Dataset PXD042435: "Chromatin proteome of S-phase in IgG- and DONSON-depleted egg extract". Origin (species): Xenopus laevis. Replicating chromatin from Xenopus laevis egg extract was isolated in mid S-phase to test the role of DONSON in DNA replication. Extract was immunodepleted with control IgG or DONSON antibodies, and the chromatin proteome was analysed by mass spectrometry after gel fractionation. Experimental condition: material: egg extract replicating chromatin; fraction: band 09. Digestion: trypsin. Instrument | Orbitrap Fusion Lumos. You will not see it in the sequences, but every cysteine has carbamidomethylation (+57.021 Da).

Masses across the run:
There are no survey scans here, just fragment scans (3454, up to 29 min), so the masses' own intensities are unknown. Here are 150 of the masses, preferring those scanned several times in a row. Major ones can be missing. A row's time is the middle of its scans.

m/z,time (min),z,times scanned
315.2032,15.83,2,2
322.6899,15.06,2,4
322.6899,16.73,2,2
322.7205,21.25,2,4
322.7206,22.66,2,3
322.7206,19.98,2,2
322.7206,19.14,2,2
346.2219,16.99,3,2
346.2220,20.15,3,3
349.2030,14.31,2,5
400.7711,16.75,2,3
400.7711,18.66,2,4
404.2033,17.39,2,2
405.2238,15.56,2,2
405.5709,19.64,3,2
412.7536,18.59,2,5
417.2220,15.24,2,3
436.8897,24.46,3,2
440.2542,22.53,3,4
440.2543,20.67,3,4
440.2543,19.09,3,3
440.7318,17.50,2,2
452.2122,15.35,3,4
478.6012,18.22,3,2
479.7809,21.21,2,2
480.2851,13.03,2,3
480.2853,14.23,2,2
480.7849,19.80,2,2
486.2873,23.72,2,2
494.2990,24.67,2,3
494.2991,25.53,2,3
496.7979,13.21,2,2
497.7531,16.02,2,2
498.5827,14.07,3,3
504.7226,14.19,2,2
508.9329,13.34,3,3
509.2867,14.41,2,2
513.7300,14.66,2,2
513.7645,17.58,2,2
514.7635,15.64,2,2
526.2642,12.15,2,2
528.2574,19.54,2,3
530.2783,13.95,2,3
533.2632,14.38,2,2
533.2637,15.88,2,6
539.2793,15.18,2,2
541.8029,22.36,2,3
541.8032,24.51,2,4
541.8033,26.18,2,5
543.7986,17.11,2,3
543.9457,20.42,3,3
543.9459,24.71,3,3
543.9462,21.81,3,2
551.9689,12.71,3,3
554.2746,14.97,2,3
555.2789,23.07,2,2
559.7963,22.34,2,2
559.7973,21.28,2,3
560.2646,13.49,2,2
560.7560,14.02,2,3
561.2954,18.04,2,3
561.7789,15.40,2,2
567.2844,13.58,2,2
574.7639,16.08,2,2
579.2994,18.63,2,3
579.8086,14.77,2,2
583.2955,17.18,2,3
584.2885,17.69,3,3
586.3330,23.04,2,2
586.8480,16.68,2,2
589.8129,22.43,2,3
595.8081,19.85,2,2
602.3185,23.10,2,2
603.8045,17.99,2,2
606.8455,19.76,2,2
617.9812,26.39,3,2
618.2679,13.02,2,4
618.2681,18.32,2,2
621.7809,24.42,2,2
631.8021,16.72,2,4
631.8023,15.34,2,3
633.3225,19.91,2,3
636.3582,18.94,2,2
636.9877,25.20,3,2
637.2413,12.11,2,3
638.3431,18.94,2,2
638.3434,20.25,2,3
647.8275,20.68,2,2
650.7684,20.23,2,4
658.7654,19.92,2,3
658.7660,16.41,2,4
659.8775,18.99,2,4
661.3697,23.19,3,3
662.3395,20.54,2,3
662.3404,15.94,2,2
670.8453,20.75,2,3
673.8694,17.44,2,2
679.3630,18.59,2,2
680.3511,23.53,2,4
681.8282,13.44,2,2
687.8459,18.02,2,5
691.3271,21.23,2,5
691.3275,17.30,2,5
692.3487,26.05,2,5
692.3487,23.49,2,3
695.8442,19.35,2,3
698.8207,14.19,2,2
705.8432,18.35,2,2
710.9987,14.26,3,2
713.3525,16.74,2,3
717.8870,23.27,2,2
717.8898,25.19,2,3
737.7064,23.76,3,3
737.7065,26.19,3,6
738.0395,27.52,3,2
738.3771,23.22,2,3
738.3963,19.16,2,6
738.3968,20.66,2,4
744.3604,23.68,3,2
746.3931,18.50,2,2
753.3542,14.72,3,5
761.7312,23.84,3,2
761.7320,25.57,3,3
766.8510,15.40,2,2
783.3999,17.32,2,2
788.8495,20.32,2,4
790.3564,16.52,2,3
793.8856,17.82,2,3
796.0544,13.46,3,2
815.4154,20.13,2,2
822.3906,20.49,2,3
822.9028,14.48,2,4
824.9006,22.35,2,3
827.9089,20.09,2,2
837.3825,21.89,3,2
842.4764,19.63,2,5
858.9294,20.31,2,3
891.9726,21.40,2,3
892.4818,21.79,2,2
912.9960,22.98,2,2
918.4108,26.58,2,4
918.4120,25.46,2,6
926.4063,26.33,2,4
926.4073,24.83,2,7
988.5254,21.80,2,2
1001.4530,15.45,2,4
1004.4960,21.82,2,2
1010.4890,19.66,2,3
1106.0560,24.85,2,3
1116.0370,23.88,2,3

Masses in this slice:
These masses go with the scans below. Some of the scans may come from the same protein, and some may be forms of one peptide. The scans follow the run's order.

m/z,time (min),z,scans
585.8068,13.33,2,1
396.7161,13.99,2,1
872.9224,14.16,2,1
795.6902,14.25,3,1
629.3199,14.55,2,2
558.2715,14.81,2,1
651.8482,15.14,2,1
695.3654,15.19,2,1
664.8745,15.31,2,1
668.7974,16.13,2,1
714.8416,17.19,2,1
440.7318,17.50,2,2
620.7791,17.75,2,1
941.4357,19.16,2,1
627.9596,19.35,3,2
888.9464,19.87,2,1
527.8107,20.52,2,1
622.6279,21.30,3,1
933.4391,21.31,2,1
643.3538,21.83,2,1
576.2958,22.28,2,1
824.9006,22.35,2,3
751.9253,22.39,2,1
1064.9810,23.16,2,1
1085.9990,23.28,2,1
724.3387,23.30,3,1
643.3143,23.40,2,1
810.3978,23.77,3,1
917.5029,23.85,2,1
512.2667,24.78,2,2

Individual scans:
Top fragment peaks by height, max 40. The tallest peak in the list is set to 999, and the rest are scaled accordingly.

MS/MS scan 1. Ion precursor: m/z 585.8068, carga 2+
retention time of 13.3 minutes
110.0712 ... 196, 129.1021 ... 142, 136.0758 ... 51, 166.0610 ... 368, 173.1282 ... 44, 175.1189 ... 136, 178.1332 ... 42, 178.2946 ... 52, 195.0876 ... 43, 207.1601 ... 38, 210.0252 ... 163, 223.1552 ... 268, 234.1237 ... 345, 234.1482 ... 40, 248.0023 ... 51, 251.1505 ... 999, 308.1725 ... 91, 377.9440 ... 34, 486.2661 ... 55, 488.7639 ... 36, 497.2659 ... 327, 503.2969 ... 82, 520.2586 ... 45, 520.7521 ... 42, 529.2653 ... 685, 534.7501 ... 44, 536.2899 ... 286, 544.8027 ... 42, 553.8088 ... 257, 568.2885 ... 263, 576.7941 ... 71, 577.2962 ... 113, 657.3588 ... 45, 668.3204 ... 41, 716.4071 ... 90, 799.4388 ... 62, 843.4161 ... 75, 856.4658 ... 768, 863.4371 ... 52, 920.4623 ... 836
Best match: LHGM[+15.9949]NVNTIR (confidence 99%)
Source protein: Replication protein A 32 kDa subunit-A (rpa2-a, Q6IP18)
Ions assigned: {"b2+": 251.1505, "y8+": 920.4623, "y8-CH4SO+": 856.4658, "y9++": 529.2653, "y9-CH4SO++": 497.2659, "a2+": 223.1552, "parent-CH4SO++": 553.8088, "imm(H)": 110.0712, "y1+": 175.1189, "parent-NH3++": 577.2962, "b3+": 308.1725, "y6+": 716.4071, "y4+": 503.2969, "y7-CH4SO+": 799.4388, "y4-NH3+": 486.2661, "y7+": 863.4371, "y9-H2O++": 520.2586, "HG internal": 195.0876, "y9-NH3++": 520.7521, "b6+": 668.3204}

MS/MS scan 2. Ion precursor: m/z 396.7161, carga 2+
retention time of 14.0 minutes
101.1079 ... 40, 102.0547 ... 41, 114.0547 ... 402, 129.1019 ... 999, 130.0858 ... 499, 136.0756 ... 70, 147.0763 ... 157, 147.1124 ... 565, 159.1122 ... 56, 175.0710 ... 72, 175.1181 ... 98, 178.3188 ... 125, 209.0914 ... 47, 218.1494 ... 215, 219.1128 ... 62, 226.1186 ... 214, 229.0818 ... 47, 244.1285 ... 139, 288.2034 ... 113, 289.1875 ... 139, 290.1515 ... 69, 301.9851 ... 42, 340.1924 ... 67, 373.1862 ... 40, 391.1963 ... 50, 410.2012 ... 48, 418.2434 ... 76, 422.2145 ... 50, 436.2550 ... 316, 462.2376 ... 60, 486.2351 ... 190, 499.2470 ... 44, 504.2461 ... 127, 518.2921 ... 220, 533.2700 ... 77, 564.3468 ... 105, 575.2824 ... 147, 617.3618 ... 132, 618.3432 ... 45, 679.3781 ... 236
Best match: [+42.0106]-ADKFAAK (confidence 99%)
Source protein: MGC154553 protein (nup43.S, Q05AW3)
Ions assigned: {"y1-H2O+": 129.1019, "y1+": 147.1124, "y1-NH3+": 130.0858, "b1+": 114.0547, "y4+": 436.2550, "y6+": 679.3781, "y2+": 218.1494, "b4-H2O+": 486.2351, "b5+": 575.2824, "DK internal": 244.1285, "y3+": 289.1875, "b4+": 504.2461, "y5+": 564.3468, "y4-H2O+": 418.2434, "FAA internal": 290.1515, "y6++": 340.1924, "FA internal": 219.1128, "DKFA internal": 462.2376, "DKF internal": 391.1963, "b2+": 229.0818, "imm(K)": 101.1079}

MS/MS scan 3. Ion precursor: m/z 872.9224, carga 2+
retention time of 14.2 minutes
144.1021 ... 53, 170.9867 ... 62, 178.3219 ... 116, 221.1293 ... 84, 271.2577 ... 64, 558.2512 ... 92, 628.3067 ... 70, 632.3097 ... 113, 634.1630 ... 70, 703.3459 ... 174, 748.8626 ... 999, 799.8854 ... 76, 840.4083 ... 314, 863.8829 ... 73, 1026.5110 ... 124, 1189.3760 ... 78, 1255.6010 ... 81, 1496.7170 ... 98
Best match: FTPGSSAASVHAGAGGSGAR (confidence 90%)
Source protein: Keratin, type I cytoskeletal 18-A (krt18-a, P08802) (or a close relative)
Ions assigned: {"y18++": 748.8626, "y10+": 840.4083, "y9+": 703.3459, "y12+": 1026.5110, "y8+": 632.3097, "y18+": 1496.7170, "a2+": 221.1293, "y15+": 1255.6010, "y15++": 628.3067}

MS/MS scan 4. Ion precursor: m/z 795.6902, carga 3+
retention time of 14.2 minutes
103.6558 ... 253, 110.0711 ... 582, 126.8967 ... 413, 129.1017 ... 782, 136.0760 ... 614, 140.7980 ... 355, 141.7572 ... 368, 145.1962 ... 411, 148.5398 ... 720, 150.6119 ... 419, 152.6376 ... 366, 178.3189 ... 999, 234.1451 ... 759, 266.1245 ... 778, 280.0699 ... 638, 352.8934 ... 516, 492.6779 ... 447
Best match: no reliable match

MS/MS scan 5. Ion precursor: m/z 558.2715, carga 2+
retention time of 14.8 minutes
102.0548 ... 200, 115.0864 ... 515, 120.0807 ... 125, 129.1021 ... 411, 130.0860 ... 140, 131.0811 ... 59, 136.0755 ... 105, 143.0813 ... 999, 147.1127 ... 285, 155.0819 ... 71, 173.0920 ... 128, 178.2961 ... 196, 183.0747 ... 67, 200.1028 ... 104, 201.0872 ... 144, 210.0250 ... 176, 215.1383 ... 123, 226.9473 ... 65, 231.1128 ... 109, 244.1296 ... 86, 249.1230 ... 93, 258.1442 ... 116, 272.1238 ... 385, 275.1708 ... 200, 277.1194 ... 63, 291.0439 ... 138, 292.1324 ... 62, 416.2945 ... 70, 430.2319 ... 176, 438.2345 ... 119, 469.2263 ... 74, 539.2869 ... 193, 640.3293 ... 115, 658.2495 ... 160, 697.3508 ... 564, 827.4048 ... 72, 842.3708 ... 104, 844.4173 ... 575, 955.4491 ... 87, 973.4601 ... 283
Best match: AAEFGTTYQK (confidence 99%)
Source protein: Albumin-like (LOC121403141, A0A1L8HVA3)
Ions assigned: {"b2+": 143.0813, "y7+": 844.4173, "y6+": 697.3508, "a2+": 115.0864, "y1-H2O+": 129.1021, "b3+": 272.1238, "y1+": 147.1127, "y8+": 973.4601, "y2+": 275.1708, "imm(E)": 102.0548, "y4+": 539.2869, "AE internal": 201.0872, "y1-NH3+": 130.0860, "AE-CO internal": 173.0920, "imm(F)": 120.0807, "y3+": 438.2345, "y2-NH3+": 258.1442, "y5+": 640.3293, "imm(Y)": 136.0755, "EF-CO internal": 249.1230, "y8-H2O+": 955.4491, "a3+": 244.1296, "AE-H2O internal": 183.0747, "EF internal": 277.1194}

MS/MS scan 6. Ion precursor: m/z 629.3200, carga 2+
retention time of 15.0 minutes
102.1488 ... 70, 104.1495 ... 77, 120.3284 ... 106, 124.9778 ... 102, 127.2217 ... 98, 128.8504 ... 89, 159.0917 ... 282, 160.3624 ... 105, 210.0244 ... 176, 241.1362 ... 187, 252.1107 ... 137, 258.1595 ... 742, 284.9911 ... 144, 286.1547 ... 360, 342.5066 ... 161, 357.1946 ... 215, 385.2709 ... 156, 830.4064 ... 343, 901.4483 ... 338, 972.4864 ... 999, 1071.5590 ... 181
Best match: WVAAGTGAQGPSR (confidence 90%)
Source protein: Vasodilator-stimulated phosphoprotein (vasp.L, Q6GQB0)
Ions assigned: {"y11+": 972.4864, "a2+": 258.1595, "b2+": 286.1547, "y9+": 830.4064, "y10+": 901.4483, "imm(W)": 159.0917, "b3+": 357.1946, "y12+": 1071.5590}

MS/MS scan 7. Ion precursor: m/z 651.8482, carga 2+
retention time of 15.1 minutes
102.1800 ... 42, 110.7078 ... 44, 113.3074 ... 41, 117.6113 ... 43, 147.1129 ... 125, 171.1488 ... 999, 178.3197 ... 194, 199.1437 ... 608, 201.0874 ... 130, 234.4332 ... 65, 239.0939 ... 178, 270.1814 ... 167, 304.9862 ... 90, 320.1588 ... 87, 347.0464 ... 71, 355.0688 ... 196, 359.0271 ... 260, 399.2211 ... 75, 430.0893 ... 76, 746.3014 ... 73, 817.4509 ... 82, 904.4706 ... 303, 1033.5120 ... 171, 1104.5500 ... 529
Best match: VVAESNNTEVIK (confidence 90%)
Source protein: Keratin, type I cytoskeletal 18-A (krt18-a, P08802) (or a close relative)
Ions assigned: {"a2+": 171.1488, "b2+": 199.1437, "y10+": 1104.5500, "y8+": 904.4706, "y9+": 1033.5120, "b3+": 270.1814, "AE internal": 201.0874, "y1+": 147.1129, "y7+": 817.4509, "b4+": 399.2211}

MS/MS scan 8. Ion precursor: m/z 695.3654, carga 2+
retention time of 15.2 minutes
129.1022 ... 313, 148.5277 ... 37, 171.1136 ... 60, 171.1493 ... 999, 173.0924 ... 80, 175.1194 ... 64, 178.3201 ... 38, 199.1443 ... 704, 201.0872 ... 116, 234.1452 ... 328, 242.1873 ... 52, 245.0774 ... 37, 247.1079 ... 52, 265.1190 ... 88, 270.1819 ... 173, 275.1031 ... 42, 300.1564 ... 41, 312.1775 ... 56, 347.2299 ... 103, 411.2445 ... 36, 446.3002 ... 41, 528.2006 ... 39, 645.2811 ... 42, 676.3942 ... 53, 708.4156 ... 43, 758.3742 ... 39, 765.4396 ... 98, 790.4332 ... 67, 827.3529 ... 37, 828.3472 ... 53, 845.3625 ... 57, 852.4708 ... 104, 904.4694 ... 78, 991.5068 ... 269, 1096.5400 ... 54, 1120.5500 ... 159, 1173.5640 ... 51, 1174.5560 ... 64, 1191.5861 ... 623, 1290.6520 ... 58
Compared with scan 7, the neutral mass is about 87.03 Da heavier. Shared peaks include scan 7's b2+ and b3+. Shifted by that mass: that scan's y1+ to 234.1452 (y2+ here), y7+ to 904.4694 (y8+ here), y8+ to 991.5068 (y9+ here), y9+ to 1120.5500 (y10+ here), y10+ to 1191.5861 (y11+ here).
Best match: VVAESNNTEVIKS (confidence 99%)
Source protein: Keratin, type I cytoskeletal 18-A (krt18-a, P08802) (or a close relative)
Ions assigned: {"a2+": 171.1493, "b2+": 199.1443, "y11+": 1191.5861, "y2+": 234.1452, "y9+": 991.5068, "b3+": 270.1819, "y10+": 1120.5500, "AE internal": 201.0872, "y3+": 347.2299, "AE-CO internal": 173.0924, "y8+": 904.4694, "y7+": 790.4332, "y11-NH3+": 1174.5560, "VA internal": 171.1136, "y12+": 1290.6520, "y6+": 676.3942, "a3+": 242.1873, "y4+": 446.3002, "VAE internal": 300.1564}

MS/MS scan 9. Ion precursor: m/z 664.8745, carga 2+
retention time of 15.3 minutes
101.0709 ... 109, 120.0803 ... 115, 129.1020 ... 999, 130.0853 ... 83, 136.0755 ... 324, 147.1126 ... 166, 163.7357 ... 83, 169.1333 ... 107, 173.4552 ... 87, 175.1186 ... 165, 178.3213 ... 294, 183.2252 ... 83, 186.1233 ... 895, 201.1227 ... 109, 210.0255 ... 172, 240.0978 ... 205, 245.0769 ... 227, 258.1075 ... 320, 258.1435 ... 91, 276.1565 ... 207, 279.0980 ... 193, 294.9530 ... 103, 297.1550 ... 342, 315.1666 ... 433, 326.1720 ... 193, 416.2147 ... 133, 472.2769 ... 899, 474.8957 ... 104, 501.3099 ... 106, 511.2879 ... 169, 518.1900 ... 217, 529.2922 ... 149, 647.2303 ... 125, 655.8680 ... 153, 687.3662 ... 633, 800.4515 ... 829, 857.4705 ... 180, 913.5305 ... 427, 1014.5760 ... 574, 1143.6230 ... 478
Best match: GKETILSQPVEK (confidence 99%)
Source protein: Core histone macro-H2A (macroh2a2.S, A0A974CBQ3)
Ions assigned: {"y1-H2O+": 129.1020, "y4+": 472.2769, "b2+": 186.1233, "y7+": 800.4515, "y6+": 687.3662, "y9+": 1014.5760, "y10+": 1143.6230, "b3+": 315.1666, "y8+": 913.5305, "b3-H2O+": 297.1550, "y2+": 276.1565, "PVE internal": 326.1720, "b8+": 857.4705, "b5-H2O+": 511.2879, "y1+": 147.1126, "parent-H2O++": 655.8680, "b5+": 529.2922, "b4+": 416.2147, "imm(Q)": 101.0709, "LS internal": 201.1227, "y2-H2O+": 258.1435, "y1-NH3+": 130.0853}

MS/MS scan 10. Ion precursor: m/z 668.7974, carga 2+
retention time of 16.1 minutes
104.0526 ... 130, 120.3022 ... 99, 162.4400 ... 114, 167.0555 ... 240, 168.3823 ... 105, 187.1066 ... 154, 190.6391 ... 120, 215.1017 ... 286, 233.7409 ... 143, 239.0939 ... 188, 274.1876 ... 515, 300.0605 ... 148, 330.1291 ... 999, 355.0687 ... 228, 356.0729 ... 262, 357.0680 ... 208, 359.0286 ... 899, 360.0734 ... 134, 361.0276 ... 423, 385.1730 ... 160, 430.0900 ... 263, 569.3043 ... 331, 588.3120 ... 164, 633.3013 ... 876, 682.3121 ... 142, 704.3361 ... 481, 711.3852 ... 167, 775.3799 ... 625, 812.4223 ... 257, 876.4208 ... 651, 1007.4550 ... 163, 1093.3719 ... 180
Best match: VDDMTAAPM[+15.9949]DVR (confidence 99%)
Source protein: Replication protein A 32 kDa subunit-A (rpa2-a, Q6IP18) (or a close relative)
Ions assigned: {"b3+": 330.1291, "y5+": 633.3013, "y8+": 876.4208, "y7+": 775.3799, "y2+": 274.1876, "y6+": 704.3361, "y5-CH4SO+": 569.3043, "b2+": 215.1017, "y8-CH4SO+": 812.4223, "y9+": 1007.4550, "a2+": 187.1066, "imm(M)": 104.0526}

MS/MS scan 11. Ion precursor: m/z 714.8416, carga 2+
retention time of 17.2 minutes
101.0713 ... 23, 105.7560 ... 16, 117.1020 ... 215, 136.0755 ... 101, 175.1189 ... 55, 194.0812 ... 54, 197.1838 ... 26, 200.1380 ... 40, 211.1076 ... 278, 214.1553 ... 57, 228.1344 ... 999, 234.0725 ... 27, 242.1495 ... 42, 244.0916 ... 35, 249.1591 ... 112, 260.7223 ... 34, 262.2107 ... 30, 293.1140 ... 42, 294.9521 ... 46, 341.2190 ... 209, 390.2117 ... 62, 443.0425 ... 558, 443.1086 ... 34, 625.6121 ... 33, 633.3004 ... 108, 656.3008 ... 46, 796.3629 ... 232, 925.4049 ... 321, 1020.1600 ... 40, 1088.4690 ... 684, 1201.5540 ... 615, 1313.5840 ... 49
Best match: VQIYEYNENTR (confidence 99%)
Source protein: Nucleoporin SEH1-A (seh1l-a, Q4FZW5) (or a close relative)
Ions assigned: {"b2+": 228.1344, "y8+": 1088.4690, "y9+": 1201.5540, "y7+": 925.4049, "b2-NH3+": 211.1076, "y6+": 796.3629, "b3+": 341.2190, "y5+": 633.3004, "imm(Y)": 136.0755, "y3+": 390.2117, "QI-CO internal": 214.1553, "y1+": 175.1189, "y10-H2O++": 656.3008, "QI internal": 242.1495, "YE internal": 293.1140, "a2+": 200.1380, "NE internal": 244.0916, "imm(Q)": 101.0713}

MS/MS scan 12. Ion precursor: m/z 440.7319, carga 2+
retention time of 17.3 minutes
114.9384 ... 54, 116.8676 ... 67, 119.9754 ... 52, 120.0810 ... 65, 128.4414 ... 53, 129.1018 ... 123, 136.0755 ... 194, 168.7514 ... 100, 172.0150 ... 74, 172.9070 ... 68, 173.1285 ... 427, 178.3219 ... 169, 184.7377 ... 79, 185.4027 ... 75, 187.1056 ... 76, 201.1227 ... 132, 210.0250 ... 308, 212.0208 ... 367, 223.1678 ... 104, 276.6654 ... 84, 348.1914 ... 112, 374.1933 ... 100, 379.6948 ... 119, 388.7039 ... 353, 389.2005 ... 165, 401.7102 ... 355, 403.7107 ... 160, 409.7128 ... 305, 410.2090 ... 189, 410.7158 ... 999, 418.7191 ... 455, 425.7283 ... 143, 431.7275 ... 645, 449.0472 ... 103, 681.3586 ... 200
Best match: not identified

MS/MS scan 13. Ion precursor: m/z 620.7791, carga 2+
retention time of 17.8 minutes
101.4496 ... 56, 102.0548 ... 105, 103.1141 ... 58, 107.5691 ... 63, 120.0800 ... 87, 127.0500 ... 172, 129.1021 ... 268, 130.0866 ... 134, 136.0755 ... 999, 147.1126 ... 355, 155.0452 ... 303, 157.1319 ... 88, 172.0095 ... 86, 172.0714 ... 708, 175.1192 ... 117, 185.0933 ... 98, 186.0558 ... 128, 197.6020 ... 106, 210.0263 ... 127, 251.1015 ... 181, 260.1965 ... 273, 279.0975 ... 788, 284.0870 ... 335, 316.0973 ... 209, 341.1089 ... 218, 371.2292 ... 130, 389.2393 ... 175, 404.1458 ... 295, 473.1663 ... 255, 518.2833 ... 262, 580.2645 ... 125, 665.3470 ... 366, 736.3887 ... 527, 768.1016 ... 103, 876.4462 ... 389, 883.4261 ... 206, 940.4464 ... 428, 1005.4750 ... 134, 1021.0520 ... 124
Best match: GNEGM[+15.9949]AFEELK (confidence 99%)
Source protein: Replication protein A 32 kDa subunit-A (rpa2-a, Q6IP18) (or a close relative)
Ions assigned: {"b2+": 172.0714, "y6+": 736.3887, "y8+": 940.4464, "y8-CH4SO+": 876.4462, "y5+": 665.3470, "y1+": 147.1126, "b3-NH3+": 284.0870, "b2-NH3+": 155.0452, "y2+": 260.1965, "y1-H2O+": 129.1021, "y4+": 518.2833, "b4-NH3+": 341.1089, "y7+": 883.4261, "y3+": 389.2393, "y1-NH3+": 130.0866, "y3-H2O+": 371.2292, "imm(E)": 102.0548, "imm(F)": 120.0800}

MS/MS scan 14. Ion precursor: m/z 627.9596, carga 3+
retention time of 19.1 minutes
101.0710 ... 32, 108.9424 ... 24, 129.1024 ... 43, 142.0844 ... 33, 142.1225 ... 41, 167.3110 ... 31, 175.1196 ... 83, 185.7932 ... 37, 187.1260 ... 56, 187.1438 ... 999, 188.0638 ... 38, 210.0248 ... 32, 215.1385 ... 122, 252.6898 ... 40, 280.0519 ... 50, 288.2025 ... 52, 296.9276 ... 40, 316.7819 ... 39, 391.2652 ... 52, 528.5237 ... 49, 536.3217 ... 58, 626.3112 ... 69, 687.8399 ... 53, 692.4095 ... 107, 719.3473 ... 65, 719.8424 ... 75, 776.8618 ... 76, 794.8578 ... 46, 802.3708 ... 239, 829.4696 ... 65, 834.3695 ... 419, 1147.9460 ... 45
Best match: TIDDADSSTM[+15.9949]HGVTFLR (confidence 99%)
Source protein: MGC154553 protein (nup43.S, Q05AW3)
Ions assigned: {"a2+": 187.1438, "y15++": 834.3695, "y15-CH4SO++": 802.3708, "b2+": 215.1385, "y6+": 692.4095, "y1+": 175.1196, "y14++": 776.8618, "y13++ 13C": 719.8424, "y11++": 626.3112, "y7+": 829.4696, "y13++": 719.3473, "y4+": 536.3217, "y2+": 288.2025}

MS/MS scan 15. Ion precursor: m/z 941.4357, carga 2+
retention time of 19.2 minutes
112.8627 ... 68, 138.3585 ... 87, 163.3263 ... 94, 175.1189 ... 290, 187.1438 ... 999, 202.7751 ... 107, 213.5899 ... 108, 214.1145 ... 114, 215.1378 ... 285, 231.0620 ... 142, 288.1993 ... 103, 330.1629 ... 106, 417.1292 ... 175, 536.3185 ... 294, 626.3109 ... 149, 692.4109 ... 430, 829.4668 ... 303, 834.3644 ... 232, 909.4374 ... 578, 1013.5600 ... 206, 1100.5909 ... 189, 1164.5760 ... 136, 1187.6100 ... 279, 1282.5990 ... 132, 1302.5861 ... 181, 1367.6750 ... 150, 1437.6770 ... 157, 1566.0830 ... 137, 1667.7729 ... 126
Same neutral mass as scan 14, in a different charge state and at about the same time. The peaks in common include scan 14's b2+, y1+, y2+, y4+, y6+, y7+, y11++ and y15++.
Best match: TIDDADSSTM[+15.9949]HGVTFLR (confidence 99%)
Source protein: MGC154553 protein (nup43.S, Q05AW3)
Ions assigned: {"a2+": 187.1438, "parent-CH4SO++": 909.4374, "y6+": 692.4109, "y7+": 829.4668, "y4+": 536.3185, "y1+": 175.1189, "b2+": 215.1378, "y11-CH4SO+": 1187.6100, "y15++": 834.3644, "y13+": 1437.6770, "y11++": 626.3109, "DD internal": 231.0620, "y10+": 1164.5760, "b3+": 330.1629, "y2+": 288.1993}

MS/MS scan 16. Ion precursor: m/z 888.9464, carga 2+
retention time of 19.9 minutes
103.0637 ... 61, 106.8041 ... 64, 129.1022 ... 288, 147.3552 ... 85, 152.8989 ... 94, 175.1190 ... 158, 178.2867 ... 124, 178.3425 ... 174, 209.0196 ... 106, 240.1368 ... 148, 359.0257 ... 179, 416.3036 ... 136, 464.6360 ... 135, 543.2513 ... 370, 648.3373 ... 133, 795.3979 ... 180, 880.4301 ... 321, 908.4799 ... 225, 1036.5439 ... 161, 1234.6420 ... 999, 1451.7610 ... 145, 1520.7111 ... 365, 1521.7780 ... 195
Best match: KQGNDPTQIFSVTGER (confidence 90%)
Source protein: MGC154553 protein (nup43.S, Q05AW3)
Ions assigned: {"y11+": 1234.6420, "b5+": 543.2513, "parent-NH3++": 880.4301, "y8+": 908.4799, "y7+": 795.3979, "y9+": 1036.5439, "y1+": 175.1190, "b2-NH3+": 240.1368, "y6+": 648.3373}

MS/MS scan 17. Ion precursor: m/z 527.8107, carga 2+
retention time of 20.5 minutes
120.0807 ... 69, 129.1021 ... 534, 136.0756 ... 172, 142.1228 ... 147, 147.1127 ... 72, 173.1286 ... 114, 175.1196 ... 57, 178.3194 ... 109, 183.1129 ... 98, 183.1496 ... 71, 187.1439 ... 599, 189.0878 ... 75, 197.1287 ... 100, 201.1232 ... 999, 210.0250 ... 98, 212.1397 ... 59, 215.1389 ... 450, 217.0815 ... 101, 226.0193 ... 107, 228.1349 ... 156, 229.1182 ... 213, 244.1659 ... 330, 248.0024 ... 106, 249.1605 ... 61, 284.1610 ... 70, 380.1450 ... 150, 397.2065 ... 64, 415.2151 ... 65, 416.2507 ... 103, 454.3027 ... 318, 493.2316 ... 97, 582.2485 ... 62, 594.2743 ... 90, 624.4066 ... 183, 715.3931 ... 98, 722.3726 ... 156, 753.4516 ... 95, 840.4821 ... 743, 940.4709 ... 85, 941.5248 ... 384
Best match: ITSEGLPLPK (confidence 99%)
Source protein: J domain-containing protein (XELAEV_18018953mg, A0A974DFX5)
Ions assigned: {"y8+": 840.4821, "a2+": 187.1439, "y1-H2O+": 129.1021, "b2+": 215.1389, "y9+": 941.5248, "y2+": 244.1659, "y4+": 454.3027, "y6+": 624.4066, "SE internal": 217.0815, "b2-H2O+": 197.1287, "y7+": 753.4516, "TS internal": 189.0878, "y1+": 147.1127, "b3-H2O+": 284.1610, "EGLP internal": 397.2065}

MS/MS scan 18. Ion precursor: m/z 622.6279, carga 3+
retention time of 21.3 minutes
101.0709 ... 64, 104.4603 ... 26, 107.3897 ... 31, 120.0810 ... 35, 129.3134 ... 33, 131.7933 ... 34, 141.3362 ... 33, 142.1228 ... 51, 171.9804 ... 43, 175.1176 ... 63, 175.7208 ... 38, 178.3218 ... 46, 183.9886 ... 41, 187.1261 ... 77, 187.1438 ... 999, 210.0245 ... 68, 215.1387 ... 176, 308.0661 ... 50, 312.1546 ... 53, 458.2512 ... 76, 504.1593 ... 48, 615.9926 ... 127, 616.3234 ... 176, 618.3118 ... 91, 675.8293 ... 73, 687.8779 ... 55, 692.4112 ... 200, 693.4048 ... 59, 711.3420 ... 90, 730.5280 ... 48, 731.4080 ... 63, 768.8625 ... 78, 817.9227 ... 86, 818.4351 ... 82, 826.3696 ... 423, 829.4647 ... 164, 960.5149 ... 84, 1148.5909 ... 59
Against scan 15, the neutral mass is about 15.99 Da lighter. Shared peaks include that scan's b2+, y1+, y6+ and y7+. Moved by the same mass, divided by the ion's charge: scan 15's y10+ to 1148.5909, y11++ to 618.3118, y15++ to 826.3696.
Best match: TIDDADSSTMHGVTFLR (confidence 99%)
Source protein: MGC154553 protein (nup43.S, Q05AW3)
Ions assigned: {"a2+": 187.1438, "y15++": 826.3696, "y6+": 692.4112, "b2+": 215.1387, "y7+": 829.4647, "y11++": 618.3118, "y13++": 711.3420, "y8+": 960.5149, "y14++": 768.8625, "y12++": 675.8293, "y1+": 175.1176, "y10+": 1148.5909, "b3-H2O+": 312.1546, "imm(F)": 120.0810}

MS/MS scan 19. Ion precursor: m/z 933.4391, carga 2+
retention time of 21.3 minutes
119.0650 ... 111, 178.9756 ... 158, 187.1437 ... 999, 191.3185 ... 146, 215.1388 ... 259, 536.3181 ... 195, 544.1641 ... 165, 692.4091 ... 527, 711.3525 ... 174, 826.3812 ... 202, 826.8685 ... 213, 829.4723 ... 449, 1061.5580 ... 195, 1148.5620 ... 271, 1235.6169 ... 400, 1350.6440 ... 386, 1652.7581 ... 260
Same neutral mass as scan 18, in a different charge state and at about the same time. Shared peaks include scan 18's b2+, y6+, y7+, y13++ and y15++.
Best match: TIDDADSSTMHGVTFLR (confidence 99%)
Source protein: MGC154553 protein (nup43.S, Q05AW3)
Ions assigned: {"a2+": 187.1437, "y6+": 692.4091, "y7+": 829.4723, "y11+": 1235.6169, "y12+": 1350.6440, "b2+": 215.1388, "y15++": 826.3812, "y9+": 1061.5580, "y4+": 536.3181, "y13++": 711.3525}

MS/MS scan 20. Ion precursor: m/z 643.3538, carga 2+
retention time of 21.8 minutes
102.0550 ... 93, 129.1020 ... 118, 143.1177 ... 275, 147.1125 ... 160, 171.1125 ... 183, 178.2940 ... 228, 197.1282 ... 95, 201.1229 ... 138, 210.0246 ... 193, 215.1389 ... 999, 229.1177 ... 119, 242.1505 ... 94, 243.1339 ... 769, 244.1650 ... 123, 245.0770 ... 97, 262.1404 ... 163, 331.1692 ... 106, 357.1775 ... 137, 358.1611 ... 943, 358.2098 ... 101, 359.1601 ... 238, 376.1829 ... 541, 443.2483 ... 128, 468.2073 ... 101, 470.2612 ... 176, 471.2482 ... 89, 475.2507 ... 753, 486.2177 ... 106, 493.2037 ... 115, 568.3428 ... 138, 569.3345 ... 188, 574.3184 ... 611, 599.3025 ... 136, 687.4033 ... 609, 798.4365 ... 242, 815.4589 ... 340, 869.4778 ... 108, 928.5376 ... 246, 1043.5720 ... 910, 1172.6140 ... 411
Best match: IEDLQLVVNDK (confidence 99%)
Source protein: 26S proteasome regulatory subunit 8 (psmc5, P46470)
Ions assigned: {"a2+": 215.1389, "b3+": 358.1611, "y9+": 1043.5720, "b2+": 243.1339, "y4+": 475.2507, "y5+": 574.3184, "y6+": 687.4033, "y3+": 376.1829, "y10+": 1172.6140, "y7+": 815.4589, "y8+": 928.5376, "y7-NH3+": 798.4365, "y3-NH3+": 359.1601, "DLQL internal": 470.2612, "y2+": 262.1404, "y1+": 147.1125, "DL-CO internal": 201.1229, "DLQ internal": 357.1775, "b5+": 599.3025, "a4+": 443.2483, "DL internal": 229.1177, "y1-H2O+": 129.1020, "EDLQ internal": 486.2177, "ED internal": 245.0770, "LQ internal": 242.1505, "imm(E)": 102.0550, "b4+": 471.2482}

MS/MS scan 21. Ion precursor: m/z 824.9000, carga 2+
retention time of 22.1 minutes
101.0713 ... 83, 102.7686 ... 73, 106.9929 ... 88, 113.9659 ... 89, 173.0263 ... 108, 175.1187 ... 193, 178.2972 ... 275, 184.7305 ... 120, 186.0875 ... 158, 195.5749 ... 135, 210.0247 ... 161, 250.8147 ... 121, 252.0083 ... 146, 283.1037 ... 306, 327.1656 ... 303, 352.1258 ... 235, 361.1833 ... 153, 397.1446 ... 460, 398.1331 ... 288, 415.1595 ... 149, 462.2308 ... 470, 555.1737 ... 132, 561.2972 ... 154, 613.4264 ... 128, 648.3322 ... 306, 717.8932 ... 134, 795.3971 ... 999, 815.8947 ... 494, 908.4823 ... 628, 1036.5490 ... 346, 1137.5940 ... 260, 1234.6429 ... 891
Against scan 16, the neutral mass is about 128.09 Da lighter. Recurring here: that scan's y1+, y6+, y7+, y8+, y9+ and y11+. Shifted by that mass: that scan's b5+ to 415.1595 (b4+ here).
Best match: QGNDPTQIFSVTGER (confidence 99%)
Source protein: MGC154553 protein (nup43.S, Q05AW3)
Ions assigned: {"y7+": 795.3971, "y11+": 1234.6429, "y8+": 908.4823, "parent-H2O++": 815.8947, "y4+": 462.2308, "b4-H2O+": 397.1446, "y9+": 1036.5490, "y6+": 648.3322, "b3-NH3+": 283.1037, "PTQ internal": 327.1656, "b4-NH3+": 398.1331, "y10+": 1137.5940, "y1+": 175.1187, "b2+": 186.0875, "y5+": 561.2972, "y3+": 361.1833, "b4+": 415.1595, "a1+": 101.0713}

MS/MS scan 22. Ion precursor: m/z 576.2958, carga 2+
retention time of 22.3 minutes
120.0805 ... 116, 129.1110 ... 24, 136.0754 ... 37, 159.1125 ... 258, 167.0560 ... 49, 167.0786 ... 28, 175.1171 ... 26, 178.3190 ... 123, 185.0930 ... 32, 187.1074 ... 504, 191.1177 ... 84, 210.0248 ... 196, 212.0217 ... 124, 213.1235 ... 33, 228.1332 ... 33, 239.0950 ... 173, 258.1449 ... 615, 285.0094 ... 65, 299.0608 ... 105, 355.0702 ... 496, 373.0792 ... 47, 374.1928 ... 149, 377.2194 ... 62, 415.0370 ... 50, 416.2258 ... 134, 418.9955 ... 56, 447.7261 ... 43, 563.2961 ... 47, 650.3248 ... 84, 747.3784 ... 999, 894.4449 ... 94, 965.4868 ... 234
Best match: SVAFPSFPSGR (confidence 99%)
Source protein: Core histone macro-H2A (macroh2a2.S, A0A974CBQ3)
Ions assigned: {"y7+": 747.3784, "b3+": 258.1449, "b2+": 187.1074, "a2+": 159.1125, "y9+": 965.4868, "y7++": 374.1928, "y4+": 416.2258, "imm(F)": 120.0805, "y8+": 894.4449, "y6+": 650.3248, "y5+": 563.2961, "y8++": 447.7261, "PS internal": 185.0930, "y1+": 175.1171}

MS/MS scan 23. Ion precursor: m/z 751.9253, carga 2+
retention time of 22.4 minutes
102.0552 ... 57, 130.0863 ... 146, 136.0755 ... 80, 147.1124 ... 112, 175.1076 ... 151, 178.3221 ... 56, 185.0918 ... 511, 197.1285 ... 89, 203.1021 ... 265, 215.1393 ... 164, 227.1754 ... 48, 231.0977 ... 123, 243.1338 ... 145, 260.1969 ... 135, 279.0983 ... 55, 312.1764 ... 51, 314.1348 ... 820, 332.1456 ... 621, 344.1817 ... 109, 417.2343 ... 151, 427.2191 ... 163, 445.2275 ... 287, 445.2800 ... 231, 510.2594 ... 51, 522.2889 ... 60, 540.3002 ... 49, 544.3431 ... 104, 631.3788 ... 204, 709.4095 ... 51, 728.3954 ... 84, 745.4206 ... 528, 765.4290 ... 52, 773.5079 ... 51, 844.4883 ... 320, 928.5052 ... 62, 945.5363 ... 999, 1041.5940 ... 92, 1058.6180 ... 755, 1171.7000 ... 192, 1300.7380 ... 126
Best match: TTEILTVNSVGQLK (confidence 99%)
Source protein: MGC154553 protein (nup43.S, Q05AW3)
Ions assigned: {"y9+": 945.5363, "b3-H2O+": 314.1348, "y10+": 1058.6180, "b3+": 332.1456, "y7+": 745.4206, "b2-H2O+": 185.0918, "y8+": 844.4883, "b4+": 445.2275, "b2+": 203.1021, "y4+": 445.2800, "y6+": 631.3788, "y11+": 1171.7000, "LT internal": 215.1393, "b4-H2O+": 427.2191, "a4+": 417.2343, "a2+": 175.1076, "y1-NH3+": 130.0863, "EI internal": 243.1338, "y2+": 260.1969, "y12+": 1300.7380, "TE internal": 231.0977, "y1+": 147.1124, "TEI internal": 344.1817, "y5+": 544.3431, "y10-NH3+": 1041.5940, "LT-H2O internal": 197.1285, "y7-NH3+": 728.3954, "y9-NH3+": 928.5052, "imm(E)": 102.0552, "b5-H2O+": 540.3002, "IL internal": 227.1754}

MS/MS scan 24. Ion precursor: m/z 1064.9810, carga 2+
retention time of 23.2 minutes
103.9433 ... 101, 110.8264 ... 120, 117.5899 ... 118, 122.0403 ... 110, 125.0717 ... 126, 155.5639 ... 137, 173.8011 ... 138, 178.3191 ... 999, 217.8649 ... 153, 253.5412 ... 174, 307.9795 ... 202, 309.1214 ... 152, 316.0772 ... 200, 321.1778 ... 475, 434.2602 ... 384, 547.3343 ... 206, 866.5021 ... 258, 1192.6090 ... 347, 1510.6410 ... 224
Best match: EGASSSTSDDGPGDAFTILSSK (confidence 60%)
Source protein: Core histone macro-H2A (macroh2a2.S, A0A974CBQ3), if the peptide is right
Ions assigned: {"y3+": 321.1778, "y4+": 434.2602, "y12+": 1192.6090, "y8+": 866.5021, "y5+": 547.3343}

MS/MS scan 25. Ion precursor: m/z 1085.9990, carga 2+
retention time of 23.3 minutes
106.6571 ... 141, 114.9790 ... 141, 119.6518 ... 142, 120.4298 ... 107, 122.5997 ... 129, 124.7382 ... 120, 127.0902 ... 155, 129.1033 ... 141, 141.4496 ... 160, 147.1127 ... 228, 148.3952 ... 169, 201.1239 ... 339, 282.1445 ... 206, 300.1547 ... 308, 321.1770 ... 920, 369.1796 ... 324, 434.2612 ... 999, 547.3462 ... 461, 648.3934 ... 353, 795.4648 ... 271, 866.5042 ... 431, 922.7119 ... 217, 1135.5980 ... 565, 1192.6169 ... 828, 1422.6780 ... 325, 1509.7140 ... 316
Best match: EVASSSTSDDGPGDAFTILSSK (confidence 99%)
Source protein: a variant or close relative of Core histone macro-H2A (macroh2a2.S, A0A974CBQ3)
Ions assigned: {"y4+": 434.2612, "y3+": 321.1770, "y12+": 1192.6169, "y11+": 1135.5980, "y5+": 547.3462, "y8+": 866.5042, "y6+": 648.3934, "a2+": 201.1239, "y14+": 1422.6780, "b4-H2O+": 369.1796, "y15+": 1509.7140, "b3+": 300.1547, "y7+": 795.4648, "y1+": 147.1127, "b3-H2O+": 282.1445, "y1-H2O+": 129.1033}

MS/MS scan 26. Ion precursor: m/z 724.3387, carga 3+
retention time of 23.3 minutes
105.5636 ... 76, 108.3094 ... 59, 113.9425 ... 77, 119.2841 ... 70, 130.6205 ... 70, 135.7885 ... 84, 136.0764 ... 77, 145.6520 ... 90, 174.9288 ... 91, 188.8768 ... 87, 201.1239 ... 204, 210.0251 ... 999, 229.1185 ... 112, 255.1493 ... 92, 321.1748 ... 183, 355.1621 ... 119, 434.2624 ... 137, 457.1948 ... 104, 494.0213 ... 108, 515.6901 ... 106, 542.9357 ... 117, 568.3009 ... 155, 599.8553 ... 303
Best match: EVASSSTSDDGPGDAFTILSSK (confidence 60%)
Source protein: a variant or close relative of Core histone macro-H2A (macroh2a2.S, A0A974CBQ3), if the peptide is right
Ions assigned: {"a2+": 201.1239, "y3+": 321.1748, "y11++": 568.3009, "y4+": 434.2624, "b2+": 229.1185}

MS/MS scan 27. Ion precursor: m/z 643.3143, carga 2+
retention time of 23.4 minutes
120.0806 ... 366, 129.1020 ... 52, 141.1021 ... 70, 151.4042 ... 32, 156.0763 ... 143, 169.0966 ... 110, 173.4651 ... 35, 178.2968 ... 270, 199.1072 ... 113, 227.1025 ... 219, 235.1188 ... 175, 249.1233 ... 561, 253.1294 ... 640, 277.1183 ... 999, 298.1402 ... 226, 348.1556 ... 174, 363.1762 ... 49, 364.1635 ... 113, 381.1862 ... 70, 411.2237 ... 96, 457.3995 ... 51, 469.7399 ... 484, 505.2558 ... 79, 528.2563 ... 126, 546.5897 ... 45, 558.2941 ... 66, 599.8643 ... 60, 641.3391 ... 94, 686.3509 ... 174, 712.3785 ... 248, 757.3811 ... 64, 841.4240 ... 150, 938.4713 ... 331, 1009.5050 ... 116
Best match: no reliable match

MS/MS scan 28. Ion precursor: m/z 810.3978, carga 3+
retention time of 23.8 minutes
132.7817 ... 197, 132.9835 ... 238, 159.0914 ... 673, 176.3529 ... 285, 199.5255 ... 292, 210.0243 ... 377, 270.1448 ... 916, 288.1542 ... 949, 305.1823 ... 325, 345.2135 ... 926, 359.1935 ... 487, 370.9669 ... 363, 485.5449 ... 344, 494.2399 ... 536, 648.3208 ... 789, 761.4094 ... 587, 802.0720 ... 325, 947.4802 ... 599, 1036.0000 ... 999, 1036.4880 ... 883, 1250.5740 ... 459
Best match: SSIAPPNANQSLACAWLSTDPTK (confidence 90%)
Source protein: MGC154553 protein (nup43.S, Q05AW3)
Ions assigned: {"y19++": 1036.0000, "b3+": 288.1542, "y3+": 345.2135, "b3-H2O+": 270.1448, "y6+": 648.3208, "imm(W)": 159.0914, "y8+": 947.4802, "y7+": 761.4094, "PPNAN internal": 494.2399, "b4+": 359.1935}

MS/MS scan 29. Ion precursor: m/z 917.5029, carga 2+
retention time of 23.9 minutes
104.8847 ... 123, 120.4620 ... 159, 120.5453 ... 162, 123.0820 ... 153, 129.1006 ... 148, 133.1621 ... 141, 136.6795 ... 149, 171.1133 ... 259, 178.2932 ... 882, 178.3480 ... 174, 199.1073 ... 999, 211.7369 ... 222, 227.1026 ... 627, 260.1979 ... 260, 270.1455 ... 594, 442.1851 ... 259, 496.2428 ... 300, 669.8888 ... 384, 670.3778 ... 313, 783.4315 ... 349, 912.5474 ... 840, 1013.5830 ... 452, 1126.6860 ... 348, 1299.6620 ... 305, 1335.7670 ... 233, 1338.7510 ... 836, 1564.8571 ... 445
Best match: TPAPEPDLTPNSLQLLK (confidence 90%)
Source protein: Developmental pluripotency associated 2 L homeolog isoform X1 (dppa2.L, A0A8J0U3V4)
Ions assigned: {"b2+": 199.1073, "y8+": 912.5474, "y12+": 1338.7510, "PE internal": 227.1026, "b3+": 270.1455, "y9+": 1013.5830, "y14+": 1564.8571, "y12++": 669.8888, "y10+": 1126.6860, "b5+": 496.2428, "y2+": 260.1979, "a2+": 171.1133, "y1-H2O+": 129.1006}

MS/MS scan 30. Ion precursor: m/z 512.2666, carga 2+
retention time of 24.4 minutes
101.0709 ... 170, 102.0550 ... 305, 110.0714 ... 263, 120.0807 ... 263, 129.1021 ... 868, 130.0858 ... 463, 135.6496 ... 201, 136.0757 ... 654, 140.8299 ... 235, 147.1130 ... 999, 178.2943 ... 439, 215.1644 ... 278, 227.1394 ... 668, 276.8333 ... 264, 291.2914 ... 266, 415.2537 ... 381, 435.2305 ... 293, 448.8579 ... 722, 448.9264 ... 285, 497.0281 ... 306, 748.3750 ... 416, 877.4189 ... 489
Best match: no peptide assigned

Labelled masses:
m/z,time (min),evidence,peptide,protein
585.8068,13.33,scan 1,LHGM[+15.9949]NVNTIR,rpa2-a
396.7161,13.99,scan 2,[+42.0106]-ADKFAAK,nup43.S
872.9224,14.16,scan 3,FTPGSSAASVHAGAGGSGAR,krt18-a (or a close relative)
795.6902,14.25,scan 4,unassigned,-
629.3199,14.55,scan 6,WVAAGTGAQGPSR,vasp.L
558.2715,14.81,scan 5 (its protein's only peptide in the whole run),AAEFGTTYQK,Albumin-like (A0A1L8HVA3) (rests on one peptide)
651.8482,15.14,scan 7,VVAESNNTEVIK,krt18-a (or a close relative)
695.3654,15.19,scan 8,VVAESNNTEVIKS,krt18-a (or a close relative)
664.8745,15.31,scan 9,GKETILSQPVEK,macroh2a2.S
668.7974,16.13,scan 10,VDDMTAAPM[+15.9949]DVR,rpa2-a (or a close relative)
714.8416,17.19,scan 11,VQIYEYNENTR,seh1l-a (or a close relative)
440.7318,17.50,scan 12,unassigned,-
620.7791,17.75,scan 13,GNEGM[+15.9949]AFEELK,rpa2-a (or a close relative)
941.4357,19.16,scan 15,TIDDADSSTM[+15.9949]HGVTFLR,nup43.S
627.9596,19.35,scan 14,TIDDADSSTM[+15.9949]HGVTFLR,nup43.S
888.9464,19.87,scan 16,KQGNDPTQIFSVTGER,nup43.S
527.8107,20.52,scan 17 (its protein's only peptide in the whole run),ITSEGLPLPK,J domain-containing protein (A0A974DFX5) (rests on one peptide)
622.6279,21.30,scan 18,TIDDADSSTMHGVTFLR,nup43.S
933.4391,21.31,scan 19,TIDDADSSTMHGVTFLR,nup43.S
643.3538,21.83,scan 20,IEDLQLVVNDK,psmc5
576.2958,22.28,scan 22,SVAFPSFPSGR,macroh2a2.S
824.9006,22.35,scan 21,QGNDPTQIFSVTGER,nup43.S
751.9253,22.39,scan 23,TTEILTVNSVGQLK,nup43.S
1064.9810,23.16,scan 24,EGASSSTSDDGPGDAFTILSSK (uncertain),"macroh2a2.S, if the peptide is right"
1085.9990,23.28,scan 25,EVASSSTSDDGPGDAFTILSSK,a variant or close relative of macroh2a2.S
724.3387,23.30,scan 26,EVASSSTSDDGPGDAFTILSSK (uncertain),"a variant or close relative of macroh2a2.S, if the peptide is right"
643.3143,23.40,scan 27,unassigned,-
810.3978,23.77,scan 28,SSIAPPNANQSLACAWLSTDPTK,nup43.S
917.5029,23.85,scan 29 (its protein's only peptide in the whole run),TPAPEPDLTPNSLQLLK,dppa2.L (rests on one peptide)
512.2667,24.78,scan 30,unassigned,-

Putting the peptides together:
- Scans 1, 10 and 13: 3 peptides of Replication protein A 32 kDa subunit-A (rpa2-a, Q6IP18). These scans cover residues 97-108, 227-237 and 240-249 of its 276 residues. 2 of the peptides could also come from a close relative.
- Scans 2, 14, 15, 16, 18, 19, 21, 23 and 28: 6 peptides of MGC154553 protein (nup43.S, Q05AW3). These scans cover residues 2-8, 163-193, 199-214 and 310-332 of its 375 residues.
- Scans 3, 7 and 8: 3 peptides of Keratin, type I cytoskeletal 18-A (krt18-a, P08802). These scans cover residues 28-47 and 416-428 of its 428 residues.
- Scans 9, 22 and 25: 3 peptides of Core histone macro-H2A (macroh2a2.S, A0A974CBQ3) or of its close relatives. Scans 24 and 26 may belong here too.